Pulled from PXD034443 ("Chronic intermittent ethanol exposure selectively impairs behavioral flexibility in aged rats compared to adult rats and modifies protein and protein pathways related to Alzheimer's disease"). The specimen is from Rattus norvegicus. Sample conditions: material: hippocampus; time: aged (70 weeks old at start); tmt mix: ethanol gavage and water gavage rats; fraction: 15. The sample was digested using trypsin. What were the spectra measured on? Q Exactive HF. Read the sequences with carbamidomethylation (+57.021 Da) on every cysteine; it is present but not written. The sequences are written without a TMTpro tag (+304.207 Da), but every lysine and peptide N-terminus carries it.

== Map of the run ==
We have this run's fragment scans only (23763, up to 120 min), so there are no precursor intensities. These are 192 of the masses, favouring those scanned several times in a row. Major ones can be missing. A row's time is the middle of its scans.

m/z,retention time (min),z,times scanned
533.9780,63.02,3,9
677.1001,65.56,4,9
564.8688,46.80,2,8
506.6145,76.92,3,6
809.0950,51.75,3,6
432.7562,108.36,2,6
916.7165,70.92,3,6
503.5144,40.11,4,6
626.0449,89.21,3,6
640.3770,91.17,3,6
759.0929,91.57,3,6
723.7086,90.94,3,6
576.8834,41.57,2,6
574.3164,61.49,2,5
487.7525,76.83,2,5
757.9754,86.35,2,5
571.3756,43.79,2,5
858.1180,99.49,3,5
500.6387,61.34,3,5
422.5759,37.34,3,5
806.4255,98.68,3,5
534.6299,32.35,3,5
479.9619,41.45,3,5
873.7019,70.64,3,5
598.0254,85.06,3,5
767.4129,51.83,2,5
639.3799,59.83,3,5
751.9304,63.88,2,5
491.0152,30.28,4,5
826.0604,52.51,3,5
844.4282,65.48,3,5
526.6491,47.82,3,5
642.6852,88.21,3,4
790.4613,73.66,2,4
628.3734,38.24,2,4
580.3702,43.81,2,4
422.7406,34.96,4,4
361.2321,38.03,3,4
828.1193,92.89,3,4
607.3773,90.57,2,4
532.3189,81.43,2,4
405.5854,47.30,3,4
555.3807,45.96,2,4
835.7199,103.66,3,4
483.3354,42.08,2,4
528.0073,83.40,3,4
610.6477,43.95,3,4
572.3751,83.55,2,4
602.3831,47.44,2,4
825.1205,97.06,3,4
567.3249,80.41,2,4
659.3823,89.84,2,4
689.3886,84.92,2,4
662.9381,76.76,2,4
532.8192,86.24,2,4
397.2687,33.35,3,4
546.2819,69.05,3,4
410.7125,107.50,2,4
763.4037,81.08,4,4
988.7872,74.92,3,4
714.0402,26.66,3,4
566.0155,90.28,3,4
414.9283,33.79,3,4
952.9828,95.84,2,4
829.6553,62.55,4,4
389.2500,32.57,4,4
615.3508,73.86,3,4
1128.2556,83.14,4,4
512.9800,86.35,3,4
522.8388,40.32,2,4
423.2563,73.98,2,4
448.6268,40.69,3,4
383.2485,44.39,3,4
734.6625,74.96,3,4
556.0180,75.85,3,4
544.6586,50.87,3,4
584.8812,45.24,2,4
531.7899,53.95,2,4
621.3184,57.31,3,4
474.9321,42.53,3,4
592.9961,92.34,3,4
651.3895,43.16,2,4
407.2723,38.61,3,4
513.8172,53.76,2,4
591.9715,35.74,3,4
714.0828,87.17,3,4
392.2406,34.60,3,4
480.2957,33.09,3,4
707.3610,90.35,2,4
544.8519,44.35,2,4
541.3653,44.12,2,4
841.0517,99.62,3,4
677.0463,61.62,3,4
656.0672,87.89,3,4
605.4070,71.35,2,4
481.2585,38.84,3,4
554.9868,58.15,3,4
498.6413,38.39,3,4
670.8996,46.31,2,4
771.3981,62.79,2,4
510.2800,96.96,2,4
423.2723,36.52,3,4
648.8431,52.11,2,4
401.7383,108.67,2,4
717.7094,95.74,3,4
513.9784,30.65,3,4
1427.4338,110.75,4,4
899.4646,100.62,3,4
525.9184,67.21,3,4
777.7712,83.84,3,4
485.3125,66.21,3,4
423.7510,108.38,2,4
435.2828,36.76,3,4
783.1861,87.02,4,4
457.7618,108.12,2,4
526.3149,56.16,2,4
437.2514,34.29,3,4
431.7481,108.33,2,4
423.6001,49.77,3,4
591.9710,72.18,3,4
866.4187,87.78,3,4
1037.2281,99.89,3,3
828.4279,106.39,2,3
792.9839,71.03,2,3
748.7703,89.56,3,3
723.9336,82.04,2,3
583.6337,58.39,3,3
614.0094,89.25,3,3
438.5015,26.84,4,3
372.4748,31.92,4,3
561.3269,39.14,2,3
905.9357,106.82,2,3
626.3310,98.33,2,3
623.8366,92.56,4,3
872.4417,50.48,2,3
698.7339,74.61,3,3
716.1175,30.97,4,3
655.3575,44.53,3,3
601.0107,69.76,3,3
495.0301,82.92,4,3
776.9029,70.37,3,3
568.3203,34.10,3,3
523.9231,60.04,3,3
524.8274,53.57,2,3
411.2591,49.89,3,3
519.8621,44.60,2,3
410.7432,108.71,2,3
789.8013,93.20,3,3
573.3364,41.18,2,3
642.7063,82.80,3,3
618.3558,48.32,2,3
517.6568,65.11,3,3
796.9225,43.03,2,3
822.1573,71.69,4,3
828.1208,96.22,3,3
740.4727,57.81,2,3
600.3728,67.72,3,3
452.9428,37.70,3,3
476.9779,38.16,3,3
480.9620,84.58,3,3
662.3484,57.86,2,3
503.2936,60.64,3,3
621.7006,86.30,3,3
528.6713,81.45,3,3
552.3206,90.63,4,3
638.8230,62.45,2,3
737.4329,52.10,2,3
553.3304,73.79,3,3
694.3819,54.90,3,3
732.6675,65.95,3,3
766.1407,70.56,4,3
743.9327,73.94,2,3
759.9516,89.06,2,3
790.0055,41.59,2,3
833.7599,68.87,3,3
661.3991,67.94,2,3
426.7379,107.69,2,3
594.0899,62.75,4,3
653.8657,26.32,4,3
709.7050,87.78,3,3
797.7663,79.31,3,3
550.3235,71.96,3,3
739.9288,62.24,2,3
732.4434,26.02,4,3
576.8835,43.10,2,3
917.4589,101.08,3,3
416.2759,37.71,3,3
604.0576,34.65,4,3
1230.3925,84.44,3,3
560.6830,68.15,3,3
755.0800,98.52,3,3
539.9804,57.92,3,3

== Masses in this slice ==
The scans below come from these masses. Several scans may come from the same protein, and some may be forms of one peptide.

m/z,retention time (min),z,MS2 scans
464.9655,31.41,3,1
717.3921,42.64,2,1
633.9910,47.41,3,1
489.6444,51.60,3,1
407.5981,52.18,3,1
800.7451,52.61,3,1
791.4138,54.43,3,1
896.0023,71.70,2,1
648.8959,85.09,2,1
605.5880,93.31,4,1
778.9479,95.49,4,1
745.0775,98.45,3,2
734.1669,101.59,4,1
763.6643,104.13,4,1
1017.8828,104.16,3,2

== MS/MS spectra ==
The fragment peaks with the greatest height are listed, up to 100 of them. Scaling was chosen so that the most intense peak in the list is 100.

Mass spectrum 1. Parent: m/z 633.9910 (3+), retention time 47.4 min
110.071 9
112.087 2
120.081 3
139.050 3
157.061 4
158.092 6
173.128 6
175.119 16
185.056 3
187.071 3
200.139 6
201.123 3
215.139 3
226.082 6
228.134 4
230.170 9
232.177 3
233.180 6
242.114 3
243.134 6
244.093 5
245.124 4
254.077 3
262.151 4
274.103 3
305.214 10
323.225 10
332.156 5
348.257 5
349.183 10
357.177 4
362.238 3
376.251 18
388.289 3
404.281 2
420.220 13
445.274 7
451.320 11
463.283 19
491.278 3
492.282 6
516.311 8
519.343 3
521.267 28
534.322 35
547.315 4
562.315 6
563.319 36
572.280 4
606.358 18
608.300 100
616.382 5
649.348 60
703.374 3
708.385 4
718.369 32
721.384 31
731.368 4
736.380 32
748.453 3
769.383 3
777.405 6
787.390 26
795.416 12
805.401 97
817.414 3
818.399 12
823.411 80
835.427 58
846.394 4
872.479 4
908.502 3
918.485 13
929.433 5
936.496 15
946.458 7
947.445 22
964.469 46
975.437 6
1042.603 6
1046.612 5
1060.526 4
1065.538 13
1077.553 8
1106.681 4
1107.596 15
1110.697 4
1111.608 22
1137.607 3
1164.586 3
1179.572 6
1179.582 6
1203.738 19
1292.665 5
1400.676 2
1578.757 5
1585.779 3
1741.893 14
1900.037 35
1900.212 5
Ions assigned: {"175.119": "y1 +R", "262.151": "y2 +S", "349.183": "y3 +S", "420.220": "y4 +A", "521.267": "y5 +T", "608.300": "y6 +S", "721.384": "y7 +L", "835.427": "y8 +N", "964.469": "y9 +E", "1077.553": "y10 +L", "1164.586": "y11 +S", "376.251": "b1 +A", "463.283": "b2 +S", "534.322": "b3 +A", "649.348": "b4 +D", "736.380": "b5 +S", "823.411": "b6 +S", "936.496": "b7 +L", "1065.538": "b8 +E", "1179.582": "b9 +N", "1292.665": "b10 +L", "158.092": "y1-NH3", "245.124": "y2-NH3", "332.156": "y3-NH3", "703.374": "y7-H2O", "817.414": "y8-H2O", "818.399": "y8-NH3", "946.458": "y9-H2O", "947.445": "y9-NH3", "1060.526": "y10-NH3", "445.274": "b2-H2O", "516.311": "b3-H2O", "718.369": "b5-H2O", "805.401": "b6-H2O", "918.485": "b7-H2O", "348.257": "a1", "708.385": "a5", "795.416": "a6", "908.502": "a7", "173.128": "SL-CO internal", "187.071": "AD internal", "200.139": "NL-CO internal", "201.123": "SL internal", "215.139": "LE-CO internal", "226.082": "EN-H2O internal", "228.134": "NL internal", "243.134": "LE internal", "244.093": "EN internal", "274.103": "SAD internal", "357.177": "LEN internal", "112.087": "imm. R-NH3", "305.214": "tag ion"}
Rank 1: ASADSSLENLSTASSR
P(correct): 99%

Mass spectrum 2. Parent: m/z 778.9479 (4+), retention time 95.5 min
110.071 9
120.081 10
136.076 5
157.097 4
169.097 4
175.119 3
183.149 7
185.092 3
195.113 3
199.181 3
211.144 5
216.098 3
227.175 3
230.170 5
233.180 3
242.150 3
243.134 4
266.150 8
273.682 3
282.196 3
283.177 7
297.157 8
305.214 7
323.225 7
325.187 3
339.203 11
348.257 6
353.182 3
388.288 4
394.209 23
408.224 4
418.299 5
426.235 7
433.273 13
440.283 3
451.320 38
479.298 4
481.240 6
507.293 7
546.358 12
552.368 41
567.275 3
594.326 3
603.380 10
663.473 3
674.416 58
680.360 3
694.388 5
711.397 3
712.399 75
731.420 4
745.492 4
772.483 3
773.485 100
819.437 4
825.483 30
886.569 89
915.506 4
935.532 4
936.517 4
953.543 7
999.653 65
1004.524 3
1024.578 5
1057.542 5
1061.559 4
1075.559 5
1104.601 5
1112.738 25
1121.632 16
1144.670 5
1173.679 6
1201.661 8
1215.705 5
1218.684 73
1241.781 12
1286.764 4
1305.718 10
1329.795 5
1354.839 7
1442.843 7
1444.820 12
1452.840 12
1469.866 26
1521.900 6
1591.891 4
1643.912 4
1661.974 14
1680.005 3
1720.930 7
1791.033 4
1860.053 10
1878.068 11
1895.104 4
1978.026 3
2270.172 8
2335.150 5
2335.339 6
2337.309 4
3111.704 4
Ions assigned: {"451.320": "y1 +K", "552.368": "y2 +T", "712.399": "y3 +C", "825.483": "y4 +I", "953.543": "y5 +Q", "1024.578": "y6 +A", "1121.632": "y7 +P", "1218.684": "y8 +P", "1305.718": "y9 +S", "1643.912": "y12 +PLQ", "433.273": "b1 +Q", "546.358": "b2 +L", "674.416": "b3 +Q", "773.485": "b4 +V", "886.569": "b5 +L", "999.653": "b6 +L", "1112.738": "b7 +L", "1241.781": "b8 +E", "1469.866": "b10 +NN", "1680.005": "b12 +PL", "1895.104": "b14 +QS", "694.388": "y3-H2O", "935.532": "y5-H2O", "1104.601": "y7-NH3", "1201.661": "y8-NH3", "1452.840": "b10-NH3", "1791.033": "b13-NH3", "1878.068": "b14-NH3", "745.492": "a4", "157.097": "SP-CO internal", "169.097": "PA internal", "183.149": "PL-CO internal", "185.092": "SP internal", "195.113": "PP internal", "199.181": "LL-CO internal", "211.144": "PL internal", "216.098": "QS internal", "227.175": "LL internal", "242.150": "LQ internal", "243.134": "LE internal", "266.150": "PPA internal", "297.157": "PAQ internal", "325.187": "NPL internal", "339.203": "PLQ internal", "353.182": "SPPA internal", "394.209": "PPAQ internal", "426.235": "PLQS internal", "507.293": "PPAQI internal", "305.214": "tag ion"}
Rank 1: QLQVLLLENNPLQSPPAQICTK
P(correct): 99%

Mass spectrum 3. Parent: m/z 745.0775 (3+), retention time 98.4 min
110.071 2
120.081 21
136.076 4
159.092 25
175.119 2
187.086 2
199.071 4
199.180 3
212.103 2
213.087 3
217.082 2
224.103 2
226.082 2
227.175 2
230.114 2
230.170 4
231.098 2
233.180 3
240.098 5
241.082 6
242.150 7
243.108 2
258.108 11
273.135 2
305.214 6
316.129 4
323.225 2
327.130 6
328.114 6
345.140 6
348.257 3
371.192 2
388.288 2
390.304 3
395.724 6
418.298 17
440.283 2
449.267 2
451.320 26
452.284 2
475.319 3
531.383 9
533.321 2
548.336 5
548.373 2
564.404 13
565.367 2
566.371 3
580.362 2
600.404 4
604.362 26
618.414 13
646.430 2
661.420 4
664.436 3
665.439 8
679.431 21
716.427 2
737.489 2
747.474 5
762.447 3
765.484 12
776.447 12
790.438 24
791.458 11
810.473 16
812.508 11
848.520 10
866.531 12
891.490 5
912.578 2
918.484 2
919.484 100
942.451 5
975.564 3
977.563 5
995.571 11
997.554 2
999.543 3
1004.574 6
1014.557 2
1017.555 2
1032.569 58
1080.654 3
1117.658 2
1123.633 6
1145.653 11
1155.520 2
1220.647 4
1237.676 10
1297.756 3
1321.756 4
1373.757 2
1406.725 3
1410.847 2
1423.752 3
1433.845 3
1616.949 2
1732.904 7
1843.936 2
Ions assigned: {"451.320": "y1 +K", "564.404": "y2 +L", "679.431": "y3 +D", "810.473": "y4 +M", "418.298": "b1 +L", "531.383": "b2 +L", "618.414": "b3 +S", "765.484": "b4 +F", "866.531": "b5 +T", "995.571": "b6 +E", "1123.633": "b7 +Q", "1237.676": "b8 +N", "1423.752": "b9 +W", "661.420": "y3-H2O", "600.404": "b3-H2O", "747.474": "b4-H2O", "848.520": "b5-H2O", "977.563": "b6-H2O", "1220.647": "b8-NH3", "1406.725": "b9-NH3", "390.304": "a1", "737.489": "a4", "120.081": "imm. F", "159.092": "imm. W", "305.214": "tag ion"}
Rank 1: LLSFTEQNWMDLK
P(correct): 99%

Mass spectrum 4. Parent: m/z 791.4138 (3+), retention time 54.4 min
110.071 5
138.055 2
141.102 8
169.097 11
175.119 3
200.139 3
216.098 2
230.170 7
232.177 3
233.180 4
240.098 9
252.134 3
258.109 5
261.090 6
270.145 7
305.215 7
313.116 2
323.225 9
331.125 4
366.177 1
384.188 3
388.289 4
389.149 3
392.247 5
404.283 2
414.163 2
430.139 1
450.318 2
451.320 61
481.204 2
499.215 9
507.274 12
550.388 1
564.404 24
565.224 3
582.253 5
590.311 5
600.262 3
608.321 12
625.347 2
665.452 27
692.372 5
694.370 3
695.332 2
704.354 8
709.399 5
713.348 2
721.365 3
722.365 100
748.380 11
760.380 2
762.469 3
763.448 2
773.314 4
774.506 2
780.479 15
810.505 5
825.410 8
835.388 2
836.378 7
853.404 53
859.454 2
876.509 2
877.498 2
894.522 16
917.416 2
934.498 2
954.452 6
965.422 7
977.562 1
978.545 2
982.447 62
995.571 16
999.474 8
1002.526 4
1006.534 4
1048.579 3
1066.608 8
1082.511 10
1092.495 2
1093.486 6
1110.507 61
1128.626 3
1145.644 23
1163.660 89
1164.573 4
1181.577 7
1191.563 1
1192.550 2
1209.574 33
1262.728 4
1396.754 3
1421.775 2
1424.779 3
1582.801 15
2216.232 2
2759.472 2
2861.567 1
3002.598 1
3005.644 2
Ions assigned: {"451.320": "y1 +K", "564.404": "y2 +I", "665.452": "y3 +T", "780.479": "y4 +D", "894.522": "y5 +N", "995.571": "y6 +T", "1066.608": "y7 +A", "1163.660": "y8 +P", "1262.728": "y9 +V", "392.247": "b1 +S", "507.274": "b2 +D", "608.321": "b3 +T", "722.365": "b4 +N", "853.404": "b5 +M", "982.447": "b6 +E", "1110.507": "b7 +Q", "1209.574": "b8 +V", "762.469": "y4-H2O", "763.448": "y4-NH3", "876.509": "y5-H2O", "877.498": "y5-NH3", "977.562": "y6-H2O", "978.545": "y6-NH3", "1145.644": "y8-H2O", "590.311": "b3-H2O", "704.354": "b4-H2O", "835.388": "b5-H2O", "836.378": "b5-NH3", "965.422": "b6-NH3", "1092.495": "b7-H2O", "1093.486": "b7-NH3", "1191.563": "b8-H2O", "1192.550": "b8-NH3", "694.370": "a4", "825.410": "a5", "954.452": "a6", "1082.511": "a7", "1181.577": "a8", "141.102": "PA-CO internal", "169.097": "PA internal", "216.098": "TN internal", "240.098": "EQ-H2O internal", "252.134": "PAT-H2O internal", "258.109": "EQ internal", "261.090": "ME internal", "270.145": "PAT internal", "313.116": "DTN-H2O internal", "331.125": "DTN internal", "384.188": "PATN internal", "389.149": "MEQ internal", "499.215": "PATND internal", "600.262": "PATNDT internal", "305.215": "tag ion"}
Rank 1: SDTNMEQVPATNDTIK
P(correct): 99%

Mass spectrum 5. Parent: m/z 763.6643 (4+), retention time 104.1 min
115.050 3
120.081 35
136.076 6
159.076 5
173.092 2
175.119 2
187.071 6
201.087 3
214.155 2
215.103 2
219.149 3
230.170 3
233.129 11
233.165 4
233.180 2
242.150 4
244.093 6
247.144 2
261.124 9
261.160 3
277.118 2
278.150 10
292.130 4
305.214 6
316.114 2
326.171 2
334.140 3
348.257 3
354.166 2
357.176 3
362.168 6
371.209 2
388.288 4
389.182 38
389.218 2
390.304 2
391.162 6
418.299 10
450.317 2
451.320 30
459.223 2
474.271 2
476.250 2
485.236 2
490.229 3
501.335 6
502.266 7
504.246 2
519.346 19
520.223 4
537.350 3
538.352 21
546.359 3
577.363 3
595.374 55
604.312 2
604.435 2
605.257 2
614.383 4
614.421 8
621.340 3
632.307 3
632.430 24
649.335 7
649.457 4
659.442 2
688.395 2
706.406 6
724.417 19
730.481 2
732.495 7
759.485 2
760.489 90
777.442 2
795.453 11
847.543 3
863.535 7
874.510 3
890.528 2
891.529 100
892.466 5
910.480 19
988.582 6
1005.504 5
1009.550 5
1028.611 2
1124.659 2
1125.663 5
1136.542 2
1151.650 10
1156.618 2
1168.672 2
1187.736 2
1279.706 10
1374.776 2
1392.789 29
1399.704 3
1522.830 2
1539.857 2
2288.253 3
Ions assigned: {"451.320": "y1 +K", "538.352": "y2 +S", "595.374": "y3 +G", "724.417": "y4 +E", "795.453": "y5 +A", "910.480": "y6 +D", "1009.550": "y7 +V", "1156.618": "y8 +F", "1399.704": "y11 +GGE", "418.299": "b1 +L", "519.346": "b2 +T", "632.430": "b3 +L", "760.489": "b4 +Q", "891.529": "b5 +M", "988.582": "b6 +P", "1151.650": "b7 +Y", "1279.706": "b8 +Q", "1392.789": "b9 +L", "1539.857": "b10 +F", "577.363": "y3-H2O", "706.406": "y4-H2O", "777.442": "y5-H2O", "892.466": "y6-H2O", "501.335": "b2-H2O", "614.421": "b3-H2O", "874.510": "b5-NH3", "1374.776": "b9-H2O", "1522.830": "b10-NH3", "390.304": "a1", "604.435": "a3", "732.495": "a4", "863.535": "a5", "115.050": "GG internal", "159.076": "GE-CO internal", "173.092": "AE-CO internal", "187.071": "GE internal", "201.087": "AE internal", "214.155": "LQ-CO internal", "215.103": "VD internal", "219.149": "FV-CO internal", "233.129": "PY-CO internal", "233.165": "LF-CO internal", "242.150": "LQ internal", "244.093": "GGE internal", "247.144": "FV internal", "261.124": "PY internal", "261.160": "LF internal", "277.118": "EF internal", "292.130": "YQ internal", "316.114": "DAE internal", "334.140": "GEF internal", "357.176": "IGGE internal", "362.168": "FVD internal", "389.182": "PYQ internal", "389.218": "QLF internal", "391.162": "GGEF internal", "502.266": "PYQL internal", "520.223": "QMPY internal", "649.335": "PYQLF internal", "120.081": "imm. F", "136.076": "imm. Y", "305.214": "tag ion"}
Rank 1: LTLQMPYQLFIGGEFVDAEGSK
P(correct): 99%

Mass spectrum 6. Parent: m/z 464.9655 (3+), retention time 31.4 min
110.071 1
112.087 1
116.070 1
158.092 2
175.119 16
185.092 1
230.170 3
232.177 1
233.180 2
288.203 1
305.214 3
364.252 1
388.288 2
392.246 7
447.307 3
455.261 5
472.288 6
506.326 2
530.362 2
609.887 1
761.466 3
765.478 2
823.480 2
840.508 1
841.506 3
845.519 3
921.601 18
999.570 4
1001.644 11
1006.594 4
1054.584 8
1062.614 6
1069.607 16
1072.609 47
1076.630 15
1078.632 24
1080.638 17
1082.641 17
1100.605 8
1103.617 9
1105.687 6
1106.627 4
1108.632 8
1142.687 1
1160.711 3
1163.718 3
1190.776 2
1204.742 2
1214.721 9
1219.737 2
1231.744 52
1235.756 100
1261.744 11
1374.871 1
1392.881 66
Ions assigned: {"175.119": "y1 +R", "288.203": "y2 +L", "472.288": "y4 +PS", "1001.644": "y6 +PK", "392.246": "b1 +S", "921.601": "b3 +PK", "1105.687": "b5 +PS", "609.887": "b6^2+ +L", "158.092": "y1-NH3", "455.261": "y4-NH3", "364.252": "a1", "1392.881": "prec", "112.087": "imm. R-NH3", "305.214": "tag ion"}
Rank 1: SPKPSLR
P(correct): 90%

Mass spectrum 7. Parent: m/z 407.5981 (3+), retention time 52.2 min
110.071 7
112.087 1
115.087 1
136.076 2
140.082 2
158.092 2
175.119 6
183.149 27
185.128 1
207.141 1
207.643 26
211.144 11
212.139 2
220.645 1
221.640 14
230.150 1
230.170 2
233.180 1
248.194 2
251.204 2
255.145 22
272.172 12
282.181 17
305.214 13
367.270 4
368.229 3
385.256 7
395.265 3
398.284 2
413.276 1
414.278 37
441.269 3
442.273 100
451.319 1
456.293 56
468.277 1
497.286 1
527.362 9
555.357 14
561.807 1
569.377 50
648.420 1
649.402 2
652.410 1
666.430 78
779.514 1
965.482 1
Ions assigned: {"175.119": "y1 +R", "272.172": "y2 +P", "385.256": "y3 +L", "456.293": "y4 +A", "569.377": "y5 +L", "666.430": "y6 +P", "779.514": "y7 +I", "442.273": "b1 +H", "221.640": "b1^2+", "555.357": "b2 +I", "652.410": "b3 +P", "158.092": "y1-NH3", "255.145": "y2-NH3", "368.229": "y3-NH3", "649.402": "y6-NH3", "414.278": "a1", "527.362": "a2", "183.149": "IP-CO internal", "185.128": "LA internal", "211.144": "IP internal", "282.181": "PLA internal", "395.265": "IPLA internal", "110.071": "imm. H", "112.087": "imm. R-NH3", "305.214": "tag ion"}
Rank 1: HIPLALPR
P(correct): 99%

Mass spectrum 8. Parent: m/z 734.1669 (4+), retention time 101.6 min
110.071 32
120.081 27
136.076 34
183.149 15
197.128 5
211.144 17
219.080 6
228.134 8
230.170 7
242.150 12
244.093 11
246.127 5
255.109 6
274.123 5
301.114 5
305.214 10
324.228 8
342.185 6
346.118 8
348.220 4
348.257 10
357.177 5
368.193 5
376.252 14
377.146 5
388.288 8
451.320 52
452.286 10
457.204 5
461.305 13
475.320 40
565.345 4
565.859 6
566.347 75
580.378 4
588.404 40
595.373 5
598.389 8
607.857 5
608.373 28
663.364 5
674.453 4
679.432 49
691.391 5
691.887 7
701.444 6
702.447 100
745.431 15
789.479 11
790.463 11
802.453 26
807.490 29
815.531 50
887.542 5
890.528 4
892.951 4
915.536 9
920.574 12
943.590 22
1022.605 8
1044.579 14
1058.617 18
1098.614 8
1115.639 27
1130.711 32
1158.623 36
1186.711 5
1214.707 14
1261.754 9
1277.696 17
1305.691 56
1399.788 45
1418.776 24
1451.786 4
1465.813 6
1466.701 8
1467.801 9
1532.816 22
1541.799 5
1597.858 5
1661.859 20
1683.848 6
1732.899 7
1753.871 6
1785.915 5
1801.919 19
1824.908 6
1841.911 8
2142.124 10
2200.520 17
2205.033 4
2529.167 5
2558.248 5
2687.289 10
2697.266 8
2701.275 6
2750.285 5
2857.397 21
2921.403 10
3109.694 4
Ions assigned: {"451.320": "y1 +K", "566.347": "y2 +D", "679.432": "y3 +I", "807.490": "y4 +Q", "920.574": "y5 +L", "1130.711": "y7 +PL", "565.859": "y7^2+", "1261.754": "y8 +M", "376.252": "b1 +A", "475.320": "b2 +V", "588.404": "b3 +L", "702.447": "b4 +N", "815.531": "b5 +L", "943.590": "b6 +Q", "1058.617": "b7 +D", "1115.639": "b8 +G", "1214.707": "b9 +V", "1399.788": "b11 +NA", "789.479": "y4-H2O", "790.463": "y4-NH3", "1098.614": "b8-NH3", "1541.799": "b12-H2O", "348.257": "a1", "674.453": "a4", "1186.711": "a9", "183.149": "PL-CO internal", "211.144": "PL internal", "228.134": "LN internal", "242.150": "LQ internal", "244.093": "QD internal", "246.127": "CI-CO internal", "274.123": "CI internal", "301.114": "QDG internal", "324.228": "PLL internal", "342.185": "IMP internal", "346.118": "NAC internal", "357.177": "LQD internal", "452.286": "PLLQ internal", "305.214": "tag ion"}
Rank 1: AVLNLQDGVNACIMPLLQIDK
P(correct): 99%

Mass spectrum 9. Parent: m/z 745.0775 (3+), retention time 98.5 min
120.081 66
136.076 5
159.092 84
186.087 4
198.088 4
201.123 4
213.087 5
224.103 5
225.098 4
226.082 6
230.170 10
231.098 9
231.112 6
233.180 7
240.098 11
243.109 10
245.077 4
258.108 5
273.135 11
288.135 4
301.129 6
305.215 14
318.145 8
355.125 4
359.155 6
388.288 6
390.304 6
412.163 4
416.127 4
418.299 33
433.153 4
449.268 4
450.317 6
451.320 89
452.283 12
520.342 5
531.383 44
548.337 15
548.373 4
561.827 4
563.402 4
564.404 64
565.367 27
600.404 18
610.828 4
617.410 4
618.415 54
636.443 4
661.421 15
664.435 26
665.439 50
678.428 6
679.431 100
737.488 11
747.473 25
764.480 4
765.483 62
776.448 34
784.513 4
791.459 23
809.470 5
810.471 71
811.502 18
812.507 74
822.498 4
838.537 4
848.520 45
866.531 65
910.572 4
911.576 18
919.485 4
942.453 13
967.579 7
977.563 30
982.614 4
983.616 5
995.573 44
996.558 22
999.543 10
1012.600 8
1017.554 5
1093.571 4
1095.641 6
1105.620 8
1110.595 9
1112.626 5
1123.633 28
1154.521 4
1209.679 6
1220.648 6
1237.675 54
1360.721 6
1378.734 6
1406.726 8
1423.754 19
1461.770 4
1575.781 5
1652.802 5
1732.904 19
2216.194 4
Same precursor as scan 3 and at about the same time. Recurring here: that scan's b6, b7, b8, b9, y1, y2, y3 and y4.
Ions assigned: {"451.320": "y1 +K", "564.404": "y2 +L", "679.431": "y3 +D", "810.471": "y4 +M", "996.558": "y5 +W", "1110.595": "y6 +N", "418.299": "b1 +L", "531.383": "b2 +L", "618.415": "b3 +S", "765.483": "b4 +F", "866.531": "b5 +T", "995.573": "b6 +E", "1123.633": "b7 +Q", "1237.675": "b8 +N", "1423.754": "b9 +W", "661.421": "y3-H2O", "1093.571": "y6-NH3", "610.828": "y7-H2O^2+", "600.404": "b3-H2O", "747.473": "b4-H2O", "848.520": "b5-H2O", "977.563": "b6-H2O", "1105.620": "b7-H2O", "1220.648": "b8-NH3", "1406.726": "b9-NH3", "1652.802": "b11-NH3", "390.304": "a1", "737.488": "a4", "838.537": "a5", "967.579": "a6", "1095.641": "a7", "1209.679": "a8", "201.123": "LS internal", "213.087": "TE-H2O internal", "231.098": "TE internal", "240.098": "EQ-H2O internal", "243.109": "QN internal", "258.108": "EQ internal", "273.135": "NW-CO internal", "301.129": "NW internal", "359.155": "TEQ internal", "433.153": "WMD internal", "120.081": "imm. F", "159.092": "imm. W", "305.215": "tag ion"}
Rank 1: LLSFTEQNWMDLK
P(correct): 99%

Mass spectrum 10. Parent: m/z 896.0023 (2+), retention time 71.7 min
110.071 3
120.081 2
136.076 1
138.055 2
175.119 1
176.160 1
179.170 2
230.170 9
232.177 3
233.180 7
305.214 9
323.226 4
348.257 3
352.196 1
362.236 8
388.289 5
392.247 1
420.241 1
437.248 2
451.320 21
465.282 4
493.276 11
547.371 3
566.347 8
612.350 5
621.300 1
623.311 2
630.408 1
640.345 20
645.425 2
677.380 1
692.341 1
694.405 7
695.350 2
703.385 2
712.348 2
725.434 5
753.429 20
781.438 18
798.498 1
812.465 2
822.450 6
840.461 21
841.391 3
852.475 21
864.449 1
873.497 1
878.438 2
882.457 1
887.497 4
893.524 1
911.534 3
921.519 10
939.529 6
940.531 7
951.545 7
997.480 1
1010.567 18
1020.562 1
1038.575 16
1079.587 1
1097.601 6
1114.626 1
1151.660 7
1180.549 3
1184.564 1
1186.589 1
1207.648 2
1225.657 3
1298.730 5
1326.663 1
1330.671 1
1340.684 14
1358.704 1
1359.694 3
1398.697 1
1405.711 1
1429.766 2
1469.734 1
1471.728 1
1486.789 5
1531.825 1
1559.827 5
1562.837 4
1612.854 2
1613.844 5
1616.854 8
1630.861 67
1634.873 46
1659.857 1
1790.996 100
Ions assigned: {"451.320": "y1 +K", "566.347": "y2 +D", "694.405": "y3 +Q", "781.438": "y4 +S", "852.475": "y5 +A", "951.545": "y6 +V", "1038.575": "y7 +S", "1151.660": "y8 +L", "1298.730": "y9 +F", "1429.766": "y10 +M", "362.236": "b1 +G", "493.276": "b2 +M", "640.345": "b3 +F", "753.429": "b4 +L", "840.461": "b5 +S", "939.529": "b6 +V", "1010.567": "b7 +A", "1097.601": "b8 +S", "1225.657": "b9 +Q", "1340.684": "b10 +D", "677.380": "y3-NH3", "1020.562": "y7-H2O", "822.450": "b5-H2O", "921.519": "b6-H2O", "1079.587": "b8-H2O", "1207.648": "b9-H2O", "465.282": "a2", "612.350": "a3", "725.434": "a4", "812.465": "a5", "911.534": "a6", "887.497": "prec-NH3^2+", "1790.996": "prec", "120.081": "imm. F", "305.214": "tag ion", "940.531": "b6 isotope"}
Rank 1: GMFLSVASQDK
P(correct): 99%

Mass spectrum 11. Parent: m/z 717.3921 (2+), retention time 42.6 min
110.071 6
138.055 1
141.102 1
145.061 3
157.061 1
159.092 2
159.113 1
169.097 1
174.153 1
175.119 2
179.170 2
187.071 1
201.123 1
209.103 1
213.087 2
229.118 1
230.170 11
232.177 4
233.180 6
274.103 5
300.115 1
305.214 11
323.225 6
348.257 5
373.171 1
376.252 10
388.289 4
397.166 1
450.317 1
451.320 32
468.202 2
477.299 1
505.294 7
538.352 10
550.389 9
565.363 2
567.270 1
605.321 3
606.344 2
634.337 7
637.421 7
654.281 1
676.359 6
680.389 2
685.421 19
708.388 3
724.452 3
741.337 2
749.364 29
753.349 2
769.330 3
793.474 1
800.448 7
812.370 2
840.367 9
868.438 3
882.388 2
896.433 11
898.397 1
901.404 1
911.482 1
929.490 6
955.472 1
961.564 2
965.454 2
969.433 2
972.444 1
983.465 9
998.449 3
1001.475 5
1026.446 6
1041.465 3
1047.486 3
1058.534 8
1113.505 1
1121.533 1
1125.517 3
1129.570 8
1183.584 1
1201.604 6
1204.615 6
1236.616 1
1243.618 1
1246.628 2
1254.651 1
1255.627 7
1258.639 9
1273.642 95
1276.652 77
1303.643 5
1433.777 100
Ions assigned: {"451.320": "y1 +K", "538.352": "y2 +S", "685.421": "y3 +F", "800.448": "y4 +D", "929.490": "y5 +E", "1058.534": "y6 +E", "376.252": "b1 +A", "505.294": "b2 +E", "634.337": "b3 +E", "749.364": "b4 +D", "896.433": "b5 +F", "983.465": "b6 +S", "911.482": "y5-H2O", "965.454": "b6-H2O", "348.257": "a1", "477.299": "a2", "606.344": "a3", "868.438": "a5", "955.472": "a6", "708.388": "prec-H2O^2+", "1433.777": "prec", "305.214": "tag ion"}
Rank 1: AEEDFSK
P(correct): 99%

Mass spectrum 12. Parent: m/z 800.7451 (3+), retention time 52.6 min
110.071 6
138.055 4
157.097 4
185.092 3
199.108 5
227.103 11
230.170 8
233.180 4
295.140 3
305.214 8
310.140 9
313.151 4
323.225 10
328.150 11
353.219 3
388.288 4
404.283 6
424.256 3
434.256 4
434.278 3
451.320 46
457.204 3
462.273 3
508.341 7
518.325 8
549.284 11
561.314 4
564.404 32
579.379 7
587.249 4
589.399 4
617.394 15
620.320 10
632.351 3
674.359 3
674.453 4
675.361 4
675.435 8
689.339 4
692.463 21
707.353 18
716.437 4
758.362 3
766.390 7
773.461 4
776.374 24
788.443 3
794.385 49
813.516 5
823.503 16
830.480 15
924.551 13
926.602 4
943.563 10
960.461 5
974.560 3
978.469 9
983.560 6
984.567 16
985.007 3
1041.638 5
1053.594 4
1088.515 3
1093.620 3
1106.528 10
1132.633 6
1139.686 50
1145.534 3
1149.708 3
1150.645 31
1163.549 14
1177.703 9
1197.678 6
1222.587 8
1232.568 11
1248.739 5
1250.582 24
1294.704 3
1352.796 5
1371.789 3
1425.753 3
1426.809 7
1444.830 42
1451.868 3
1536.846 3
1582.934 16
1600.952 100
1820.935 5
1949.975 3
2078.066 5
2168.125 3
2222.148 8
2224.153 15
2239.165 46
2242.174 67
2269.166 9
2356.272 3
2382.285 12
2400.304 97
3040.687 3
Ions assigned: {"451.320": "y1 +K", "564.404": "y2 +L", "692.463": "y3 +Q", "823.503": "y4 +M", "924.551": "y5 +T", "1053.594": "y6 +E", "1150.645": "y7 +P", "1294.704": "y9 +GS", "434.256": "b1 +E", "549.284": "b2 +D", "620.320": "b3 +A", "707.353": "b4 +S", "794.385": "b5 +S", "978.469": "b7 +PS", "1106.528": "b8 +Q", "1163.549": "b9 +G", "1250.582": "b10 +S", "674.453": "y3-H2O", "675.435": "y3-NH3", "1132.633": "y7-H2O", "689.339": "b4-H2O", "776.374": "b5-H2O", "960.461": "b7-H2O", "1088.515": "b8-H2O", "1145.534": "b9-H2O", "1232.568": "b10-H2O", "766.390": "a5", "1222.587": "a10", "295.140": "PSQ-H2O internal", "310.140": "PET-H2O internal", "313.151": "PSQ internal", "328.150": "PET internal", "457.204": "PSQGS internal", "587.249": "PETMQ internal", "305.214": "tag ion"}
Rank 1: EDASSPSQGSPETMQLK
P(correct): 99%

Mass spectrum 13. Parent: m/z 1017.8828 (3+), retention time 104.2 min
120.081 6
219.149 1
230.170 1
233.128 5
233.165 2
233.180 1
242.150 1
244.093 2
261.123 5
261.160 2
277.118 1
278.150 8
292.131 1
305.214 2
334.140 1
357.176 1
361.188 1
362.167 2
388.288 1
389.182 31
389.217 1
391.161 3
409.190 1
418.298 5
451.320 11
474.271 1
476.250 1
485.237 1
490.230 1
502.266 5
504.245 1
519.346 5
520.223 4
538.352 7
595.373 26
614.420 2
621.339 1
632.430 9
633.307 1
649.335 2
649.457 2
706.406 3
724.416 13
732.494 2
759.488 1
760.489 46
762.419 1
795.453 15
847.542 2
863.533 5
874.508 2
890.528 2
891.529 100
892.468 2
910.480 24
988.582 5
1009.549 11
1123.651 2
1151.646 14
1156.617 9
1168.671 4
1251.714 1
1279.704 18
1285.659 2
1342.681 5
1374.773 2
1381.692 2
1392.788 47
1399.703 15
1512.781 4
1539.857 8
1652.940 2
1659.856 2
Same neutral mass as scan 5, in a different charge state and at about the same time. Shared peaks include that scan's y2, y3, y4, y5, y6, y7, y8 and y11.
Ions assigned: {"451.320": "y1 +K", "538.352": "y2 +S", "595.373": "y3 +G", "724.416": "y4 +E", "795.453": "y5 +A", "910.480": "y6 +D", "1009.549": "y7 +V", "1156.617": "y8 +F", "1285.659": "y9 +E", "1342.681": "y10 +G", "1399.703": "y11 +G", "1512.781": "y12 +I", "1659.856": "y13 +F", "418.298": "b1 +L", "519.346": "b2 +T", "632.430": "b3 +L", "760.489": "b4 +Q", "891.529": "b5 +M", "988.582": "b6 +P", "1151.646": "b7 +Y", "1279.704": "b8 +Q", "1392.788": "b9 +L", "1539.857": "b10 +F", "1652.940": "b11 +I", "706.406": "y4-H2O", "892.468": "y6-H2O", "1381.692": "y11-H2O", "614.420": "b3-H2O", "874.508": "b5-NH3", "1374.773": "b9-H2O", "732.494": "a4", "863.533": "a5", "1123.651": "a7", "1251.714": "a8", "233.128": "PY-CO internal", "233.165": "LF-CO internal", "242.150": "LQ internal", "244.093": "GGE internal", "261.123": "PY internal", "261.160": "LF internal", "277.118": "EF internal", "292.131": "YQ internal", "334.140": "GEF internal", "357.176": "IGGE internal", "389.182": "PYQ internal", "389.217": "QLF internal", "391.161": "GGEF internal", "502.266": "PYQL internal", "520.223": "QMPY internal", "649.335": "PYQLF internal", "762.419": "PYQLFI internal", "120.081": "imm. F", "305.214": "tag ion"}
Rank 1: LTLQMPYQLFIGGEFVDAEGSK
P(correct): 99%

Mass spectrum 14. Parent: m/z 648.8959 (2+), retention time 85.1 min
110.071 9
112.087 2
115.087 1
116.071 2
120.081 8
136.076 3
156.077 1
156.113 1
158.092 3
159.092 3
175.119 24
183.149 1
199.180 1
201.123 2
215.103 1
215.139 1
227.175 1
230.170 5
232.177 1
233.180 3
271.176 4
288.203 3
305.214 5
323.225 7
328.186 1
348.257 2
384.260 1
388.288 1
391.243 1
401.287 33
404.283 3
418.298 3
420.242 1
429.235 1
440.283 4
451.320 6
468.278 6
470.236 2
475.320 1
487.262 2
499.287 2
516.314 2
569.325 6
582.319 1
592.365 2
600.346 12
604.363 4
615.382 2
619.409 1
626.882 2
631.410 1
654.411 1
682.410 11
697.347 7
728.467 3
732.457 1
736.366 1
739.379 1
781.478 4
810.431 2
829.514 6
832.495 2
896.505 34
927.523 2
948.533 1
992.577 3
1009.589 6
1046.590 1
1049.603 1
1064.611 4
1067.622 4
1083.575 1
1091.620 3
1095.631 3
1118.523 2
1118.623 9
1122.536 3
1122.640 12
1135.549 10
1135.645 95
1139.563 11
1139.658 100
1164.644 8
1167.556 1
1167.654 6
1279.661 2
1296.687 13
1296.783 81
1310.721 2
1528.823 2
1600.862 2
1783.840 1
Ions assigned: {"175.119": "y1 +R", "288.203": "y2 +L", "401.287": "y3 +I", "516.314": "y4 +D", "615.382": "y5 +V", "728.467": "y6 +L", "829.514": "y7 +T", "468.278": "b1 +Y", "569.325": "b2 +T", "682.410": "b3 +L", "781.478": "b4 +V", "896.505": "b5 +D", "1009.589": "b6 +I", "158.092": "y1-NH3", "271.176": "y2-NH3", "384.260": "y3-NH3", "499.287": "y4-NH3", "440.283": "a1", "654.411": "a3", "1296.783": "prec", "328.186": "LVD internal", "429.235": "TLVD internal", "112.087": "imm. R-NH3", "136.076": "imm. Y", "305.214": "tag ion"}
Rank 1: YTLVDILR
P(correct): 99%

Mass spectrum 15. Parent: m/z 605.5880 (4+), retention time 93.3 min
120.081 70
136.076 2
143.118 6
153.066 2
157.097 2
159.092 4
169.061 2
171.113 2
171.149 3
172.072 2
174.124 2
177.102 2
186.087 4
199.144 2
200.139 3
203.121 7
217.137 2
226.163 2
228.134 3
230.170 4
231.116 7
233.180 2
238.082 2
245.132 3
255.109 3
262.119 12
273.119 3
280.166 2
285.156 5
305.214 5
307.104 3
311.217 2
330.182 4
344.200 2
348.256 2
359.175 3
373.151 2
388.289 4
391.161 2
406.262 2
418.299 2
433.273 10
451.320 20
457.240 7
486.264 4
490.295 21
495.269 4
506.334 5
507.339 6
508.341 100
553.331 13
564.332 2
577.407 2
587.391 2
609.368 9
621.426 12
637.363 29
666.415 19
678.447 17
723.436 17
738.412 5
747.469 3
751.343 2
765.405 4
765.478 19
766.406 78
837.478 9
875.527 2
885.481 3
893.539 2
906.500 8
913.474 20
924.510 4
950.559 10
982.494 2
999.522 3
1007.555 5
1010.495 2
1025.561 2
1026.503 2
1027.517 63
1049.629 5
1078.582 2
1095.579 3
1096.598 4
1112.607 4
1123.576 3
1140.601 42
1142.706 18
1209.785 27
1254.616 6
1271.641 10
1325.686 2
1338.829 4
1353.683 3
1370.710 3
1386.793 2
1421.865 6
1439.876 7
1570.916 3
Ions assigned: {"451.320": "y1 +K", "226.163": "y1^2+", "508.341": "y2 +G", "621.426": "y3 +L", "311.217": "y3^2+", "678.447": "y4 +G", "765.478": "y5 +S", "893.539": "y6 +Q", "950.559": "y7 +G", "1049.629": "y8 +V", "433.273": "b1 +Q", "490.295": "b2 +G", "637.363": "b3 +F", "766.406": "b4 +E", "913.474": "b5 +F", "1027.517": "b6 +N", "1140.601": "b7 +I", "1271.641": "b8 +M", "1370.710": "b9 +V", "747.469": "y5-H2O", "875.527": "y6-H2O", "1010.495": "b6-NH3", "1123.576": "b7-NH3", "1254.616": "b8-NH3", "1353.683": "b9-NH3", "609.368": "a3", "738.412": "a4", "885.481": "a5", "999.522": "a6", "1112.607": "a7", "143.118": "GL-CO internal", "157.097": "VG internal", "171.113": "GL internal", "171.149": "VV-CO internal", "186.087": "GQ internal", "199.144": "VV internal", "200.139": "NI-CO internal", "203.121": "MV-CO internal", "217.137": "IM-CO internal", "228.134": "NI internal", "231.116": "MV internal", "245.132": "IM internal", "255.109": "GQS-H2O internal", "262.119": "FN internal", "273.119": "GQS internal", "285.156": "VGQ internal", "330.182": "MVV internal", "344.200": "IMV internal", "359.175": "NIM internal", "373.151": "EFN-H2O internal", "391.161": "EFN internal", "120.081": "imm. F", "305.214": "tag ion"}
Rank 1: QGFEFNIMVVGQSGLGK
P(correct): 99%

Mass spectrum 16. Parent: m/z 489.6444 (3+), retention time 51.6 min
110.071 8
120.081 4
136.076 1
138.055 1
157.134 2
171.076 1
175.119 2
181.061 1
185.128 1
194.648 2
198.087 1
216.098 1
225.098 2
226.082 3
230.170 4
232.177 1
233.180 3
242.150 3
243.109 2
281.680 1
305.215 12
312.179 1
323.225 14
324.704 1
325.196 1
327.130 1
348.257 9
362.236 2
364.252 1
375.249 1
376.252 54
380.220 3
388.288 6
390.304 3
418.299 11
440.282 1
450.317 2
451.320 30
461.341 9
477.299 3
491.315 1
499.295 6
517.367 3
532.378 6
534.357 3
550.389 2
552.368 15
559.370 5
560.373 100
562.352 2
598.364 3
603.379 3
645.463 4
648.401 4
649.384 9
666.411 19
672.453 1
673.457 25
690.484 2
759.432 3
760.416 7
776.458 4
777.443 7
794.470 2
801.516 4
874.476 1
Ions assigned: {"451.320": "y1 +K", "552.368": "y2 +T", "666.411": "y3 +N", "794.470": "y4 +Q", "376.252": "b1 +A", "560.373": "b3 +LA", "673.457": "b4 +L", "801.516": "b5 +Q", "534.357": "y2-H2O", "648.401": "y3-H2O", "649.384": "y3-NH3", "324.704": "y3-H2O^2+", "325.196": "y3-NH3^2+", "776.458": "y4-H2O", "777.443": "y4-NH3", "348.257": "a1", "461.341": "a2", "532.378": "a3", "645.463": "a4", "157.134": "LA-CO internal", "185.128": "LA internal", "198.087": "NT-H2O internal", "216.098": "NT internal", "242.150": "LQ internal", "243.109": "QN internal", "305.215": "tag ion"}
Rank 1: ALALQNTK
P(correct): 99%

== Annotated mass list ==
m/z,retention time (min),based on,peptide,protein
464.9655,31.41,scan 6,SPKPSLR,Septin9
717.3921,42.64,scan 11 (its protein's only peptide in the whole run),AEEDFSK,Bin2 (rests on one peptide)
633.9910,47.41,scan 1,ASADSSLENLSTASSR,Rasal2
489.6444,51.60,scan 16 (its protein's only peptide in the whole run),ALALQNTK,Zfp638 (rests on one peptide)
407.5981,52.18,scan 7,HIPLALPR,Rasal2
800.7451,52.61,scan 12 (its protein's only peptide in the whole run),EDASSPSQGSPETMQLK,Slc7a6 (rests on one peptide)
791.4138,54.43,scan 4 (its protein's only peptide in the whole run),SDTNMEQVPATNDTIK,Map3k7 (rests on one peptide)
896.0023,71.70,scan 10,GMFLSVASQDK,Susd2
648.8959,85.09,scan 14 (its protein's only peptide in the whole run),YTLVDILR,Clvs2 (rests on one peptide)
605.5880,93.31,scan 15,QGFEFNIMVVGQSGLGK,Septin9
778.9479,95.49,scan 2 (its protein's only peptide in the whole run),QLQVLLLENNPLQSPPAQICTK,Lrch1 (rests on one peptide)
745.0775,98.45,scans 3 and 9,LLSFTEQNWMDLK,Susd2
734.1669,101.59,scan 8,AVLNLQDGVNACIMPLLQIDK,Trpv2
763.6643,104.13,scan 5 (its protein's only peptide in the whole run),LTLQMPYQLFIGGEFVDAEGSK,Aldh1l1 (rests on one peptide)
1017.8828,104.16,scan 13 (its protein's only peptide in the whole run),LTLQMPYQLFIGGEFVDAEGSK,Aldh1l1 (rests on one peptide)

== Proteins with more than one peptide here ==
- Scans 1 and 7: 2 peptides of RAS protein activator like 2 (Rasal2, A0A8I6ABU3). These scans cover residues 938-953 and 994-1001 of its 1332 residues.
- Scans 3, 9 and 10: 2 peptides of Sushi domain containing 2 (Susd2, A0A0G2K0Q8). These scans cover residues 537-560 of its 825 residues.
- Scans 6 and 15: 2 peptides of Septin-9 (Septin9, Q9QZR6). These scans cover residues 67-73 and 275-291 of its 564 residues.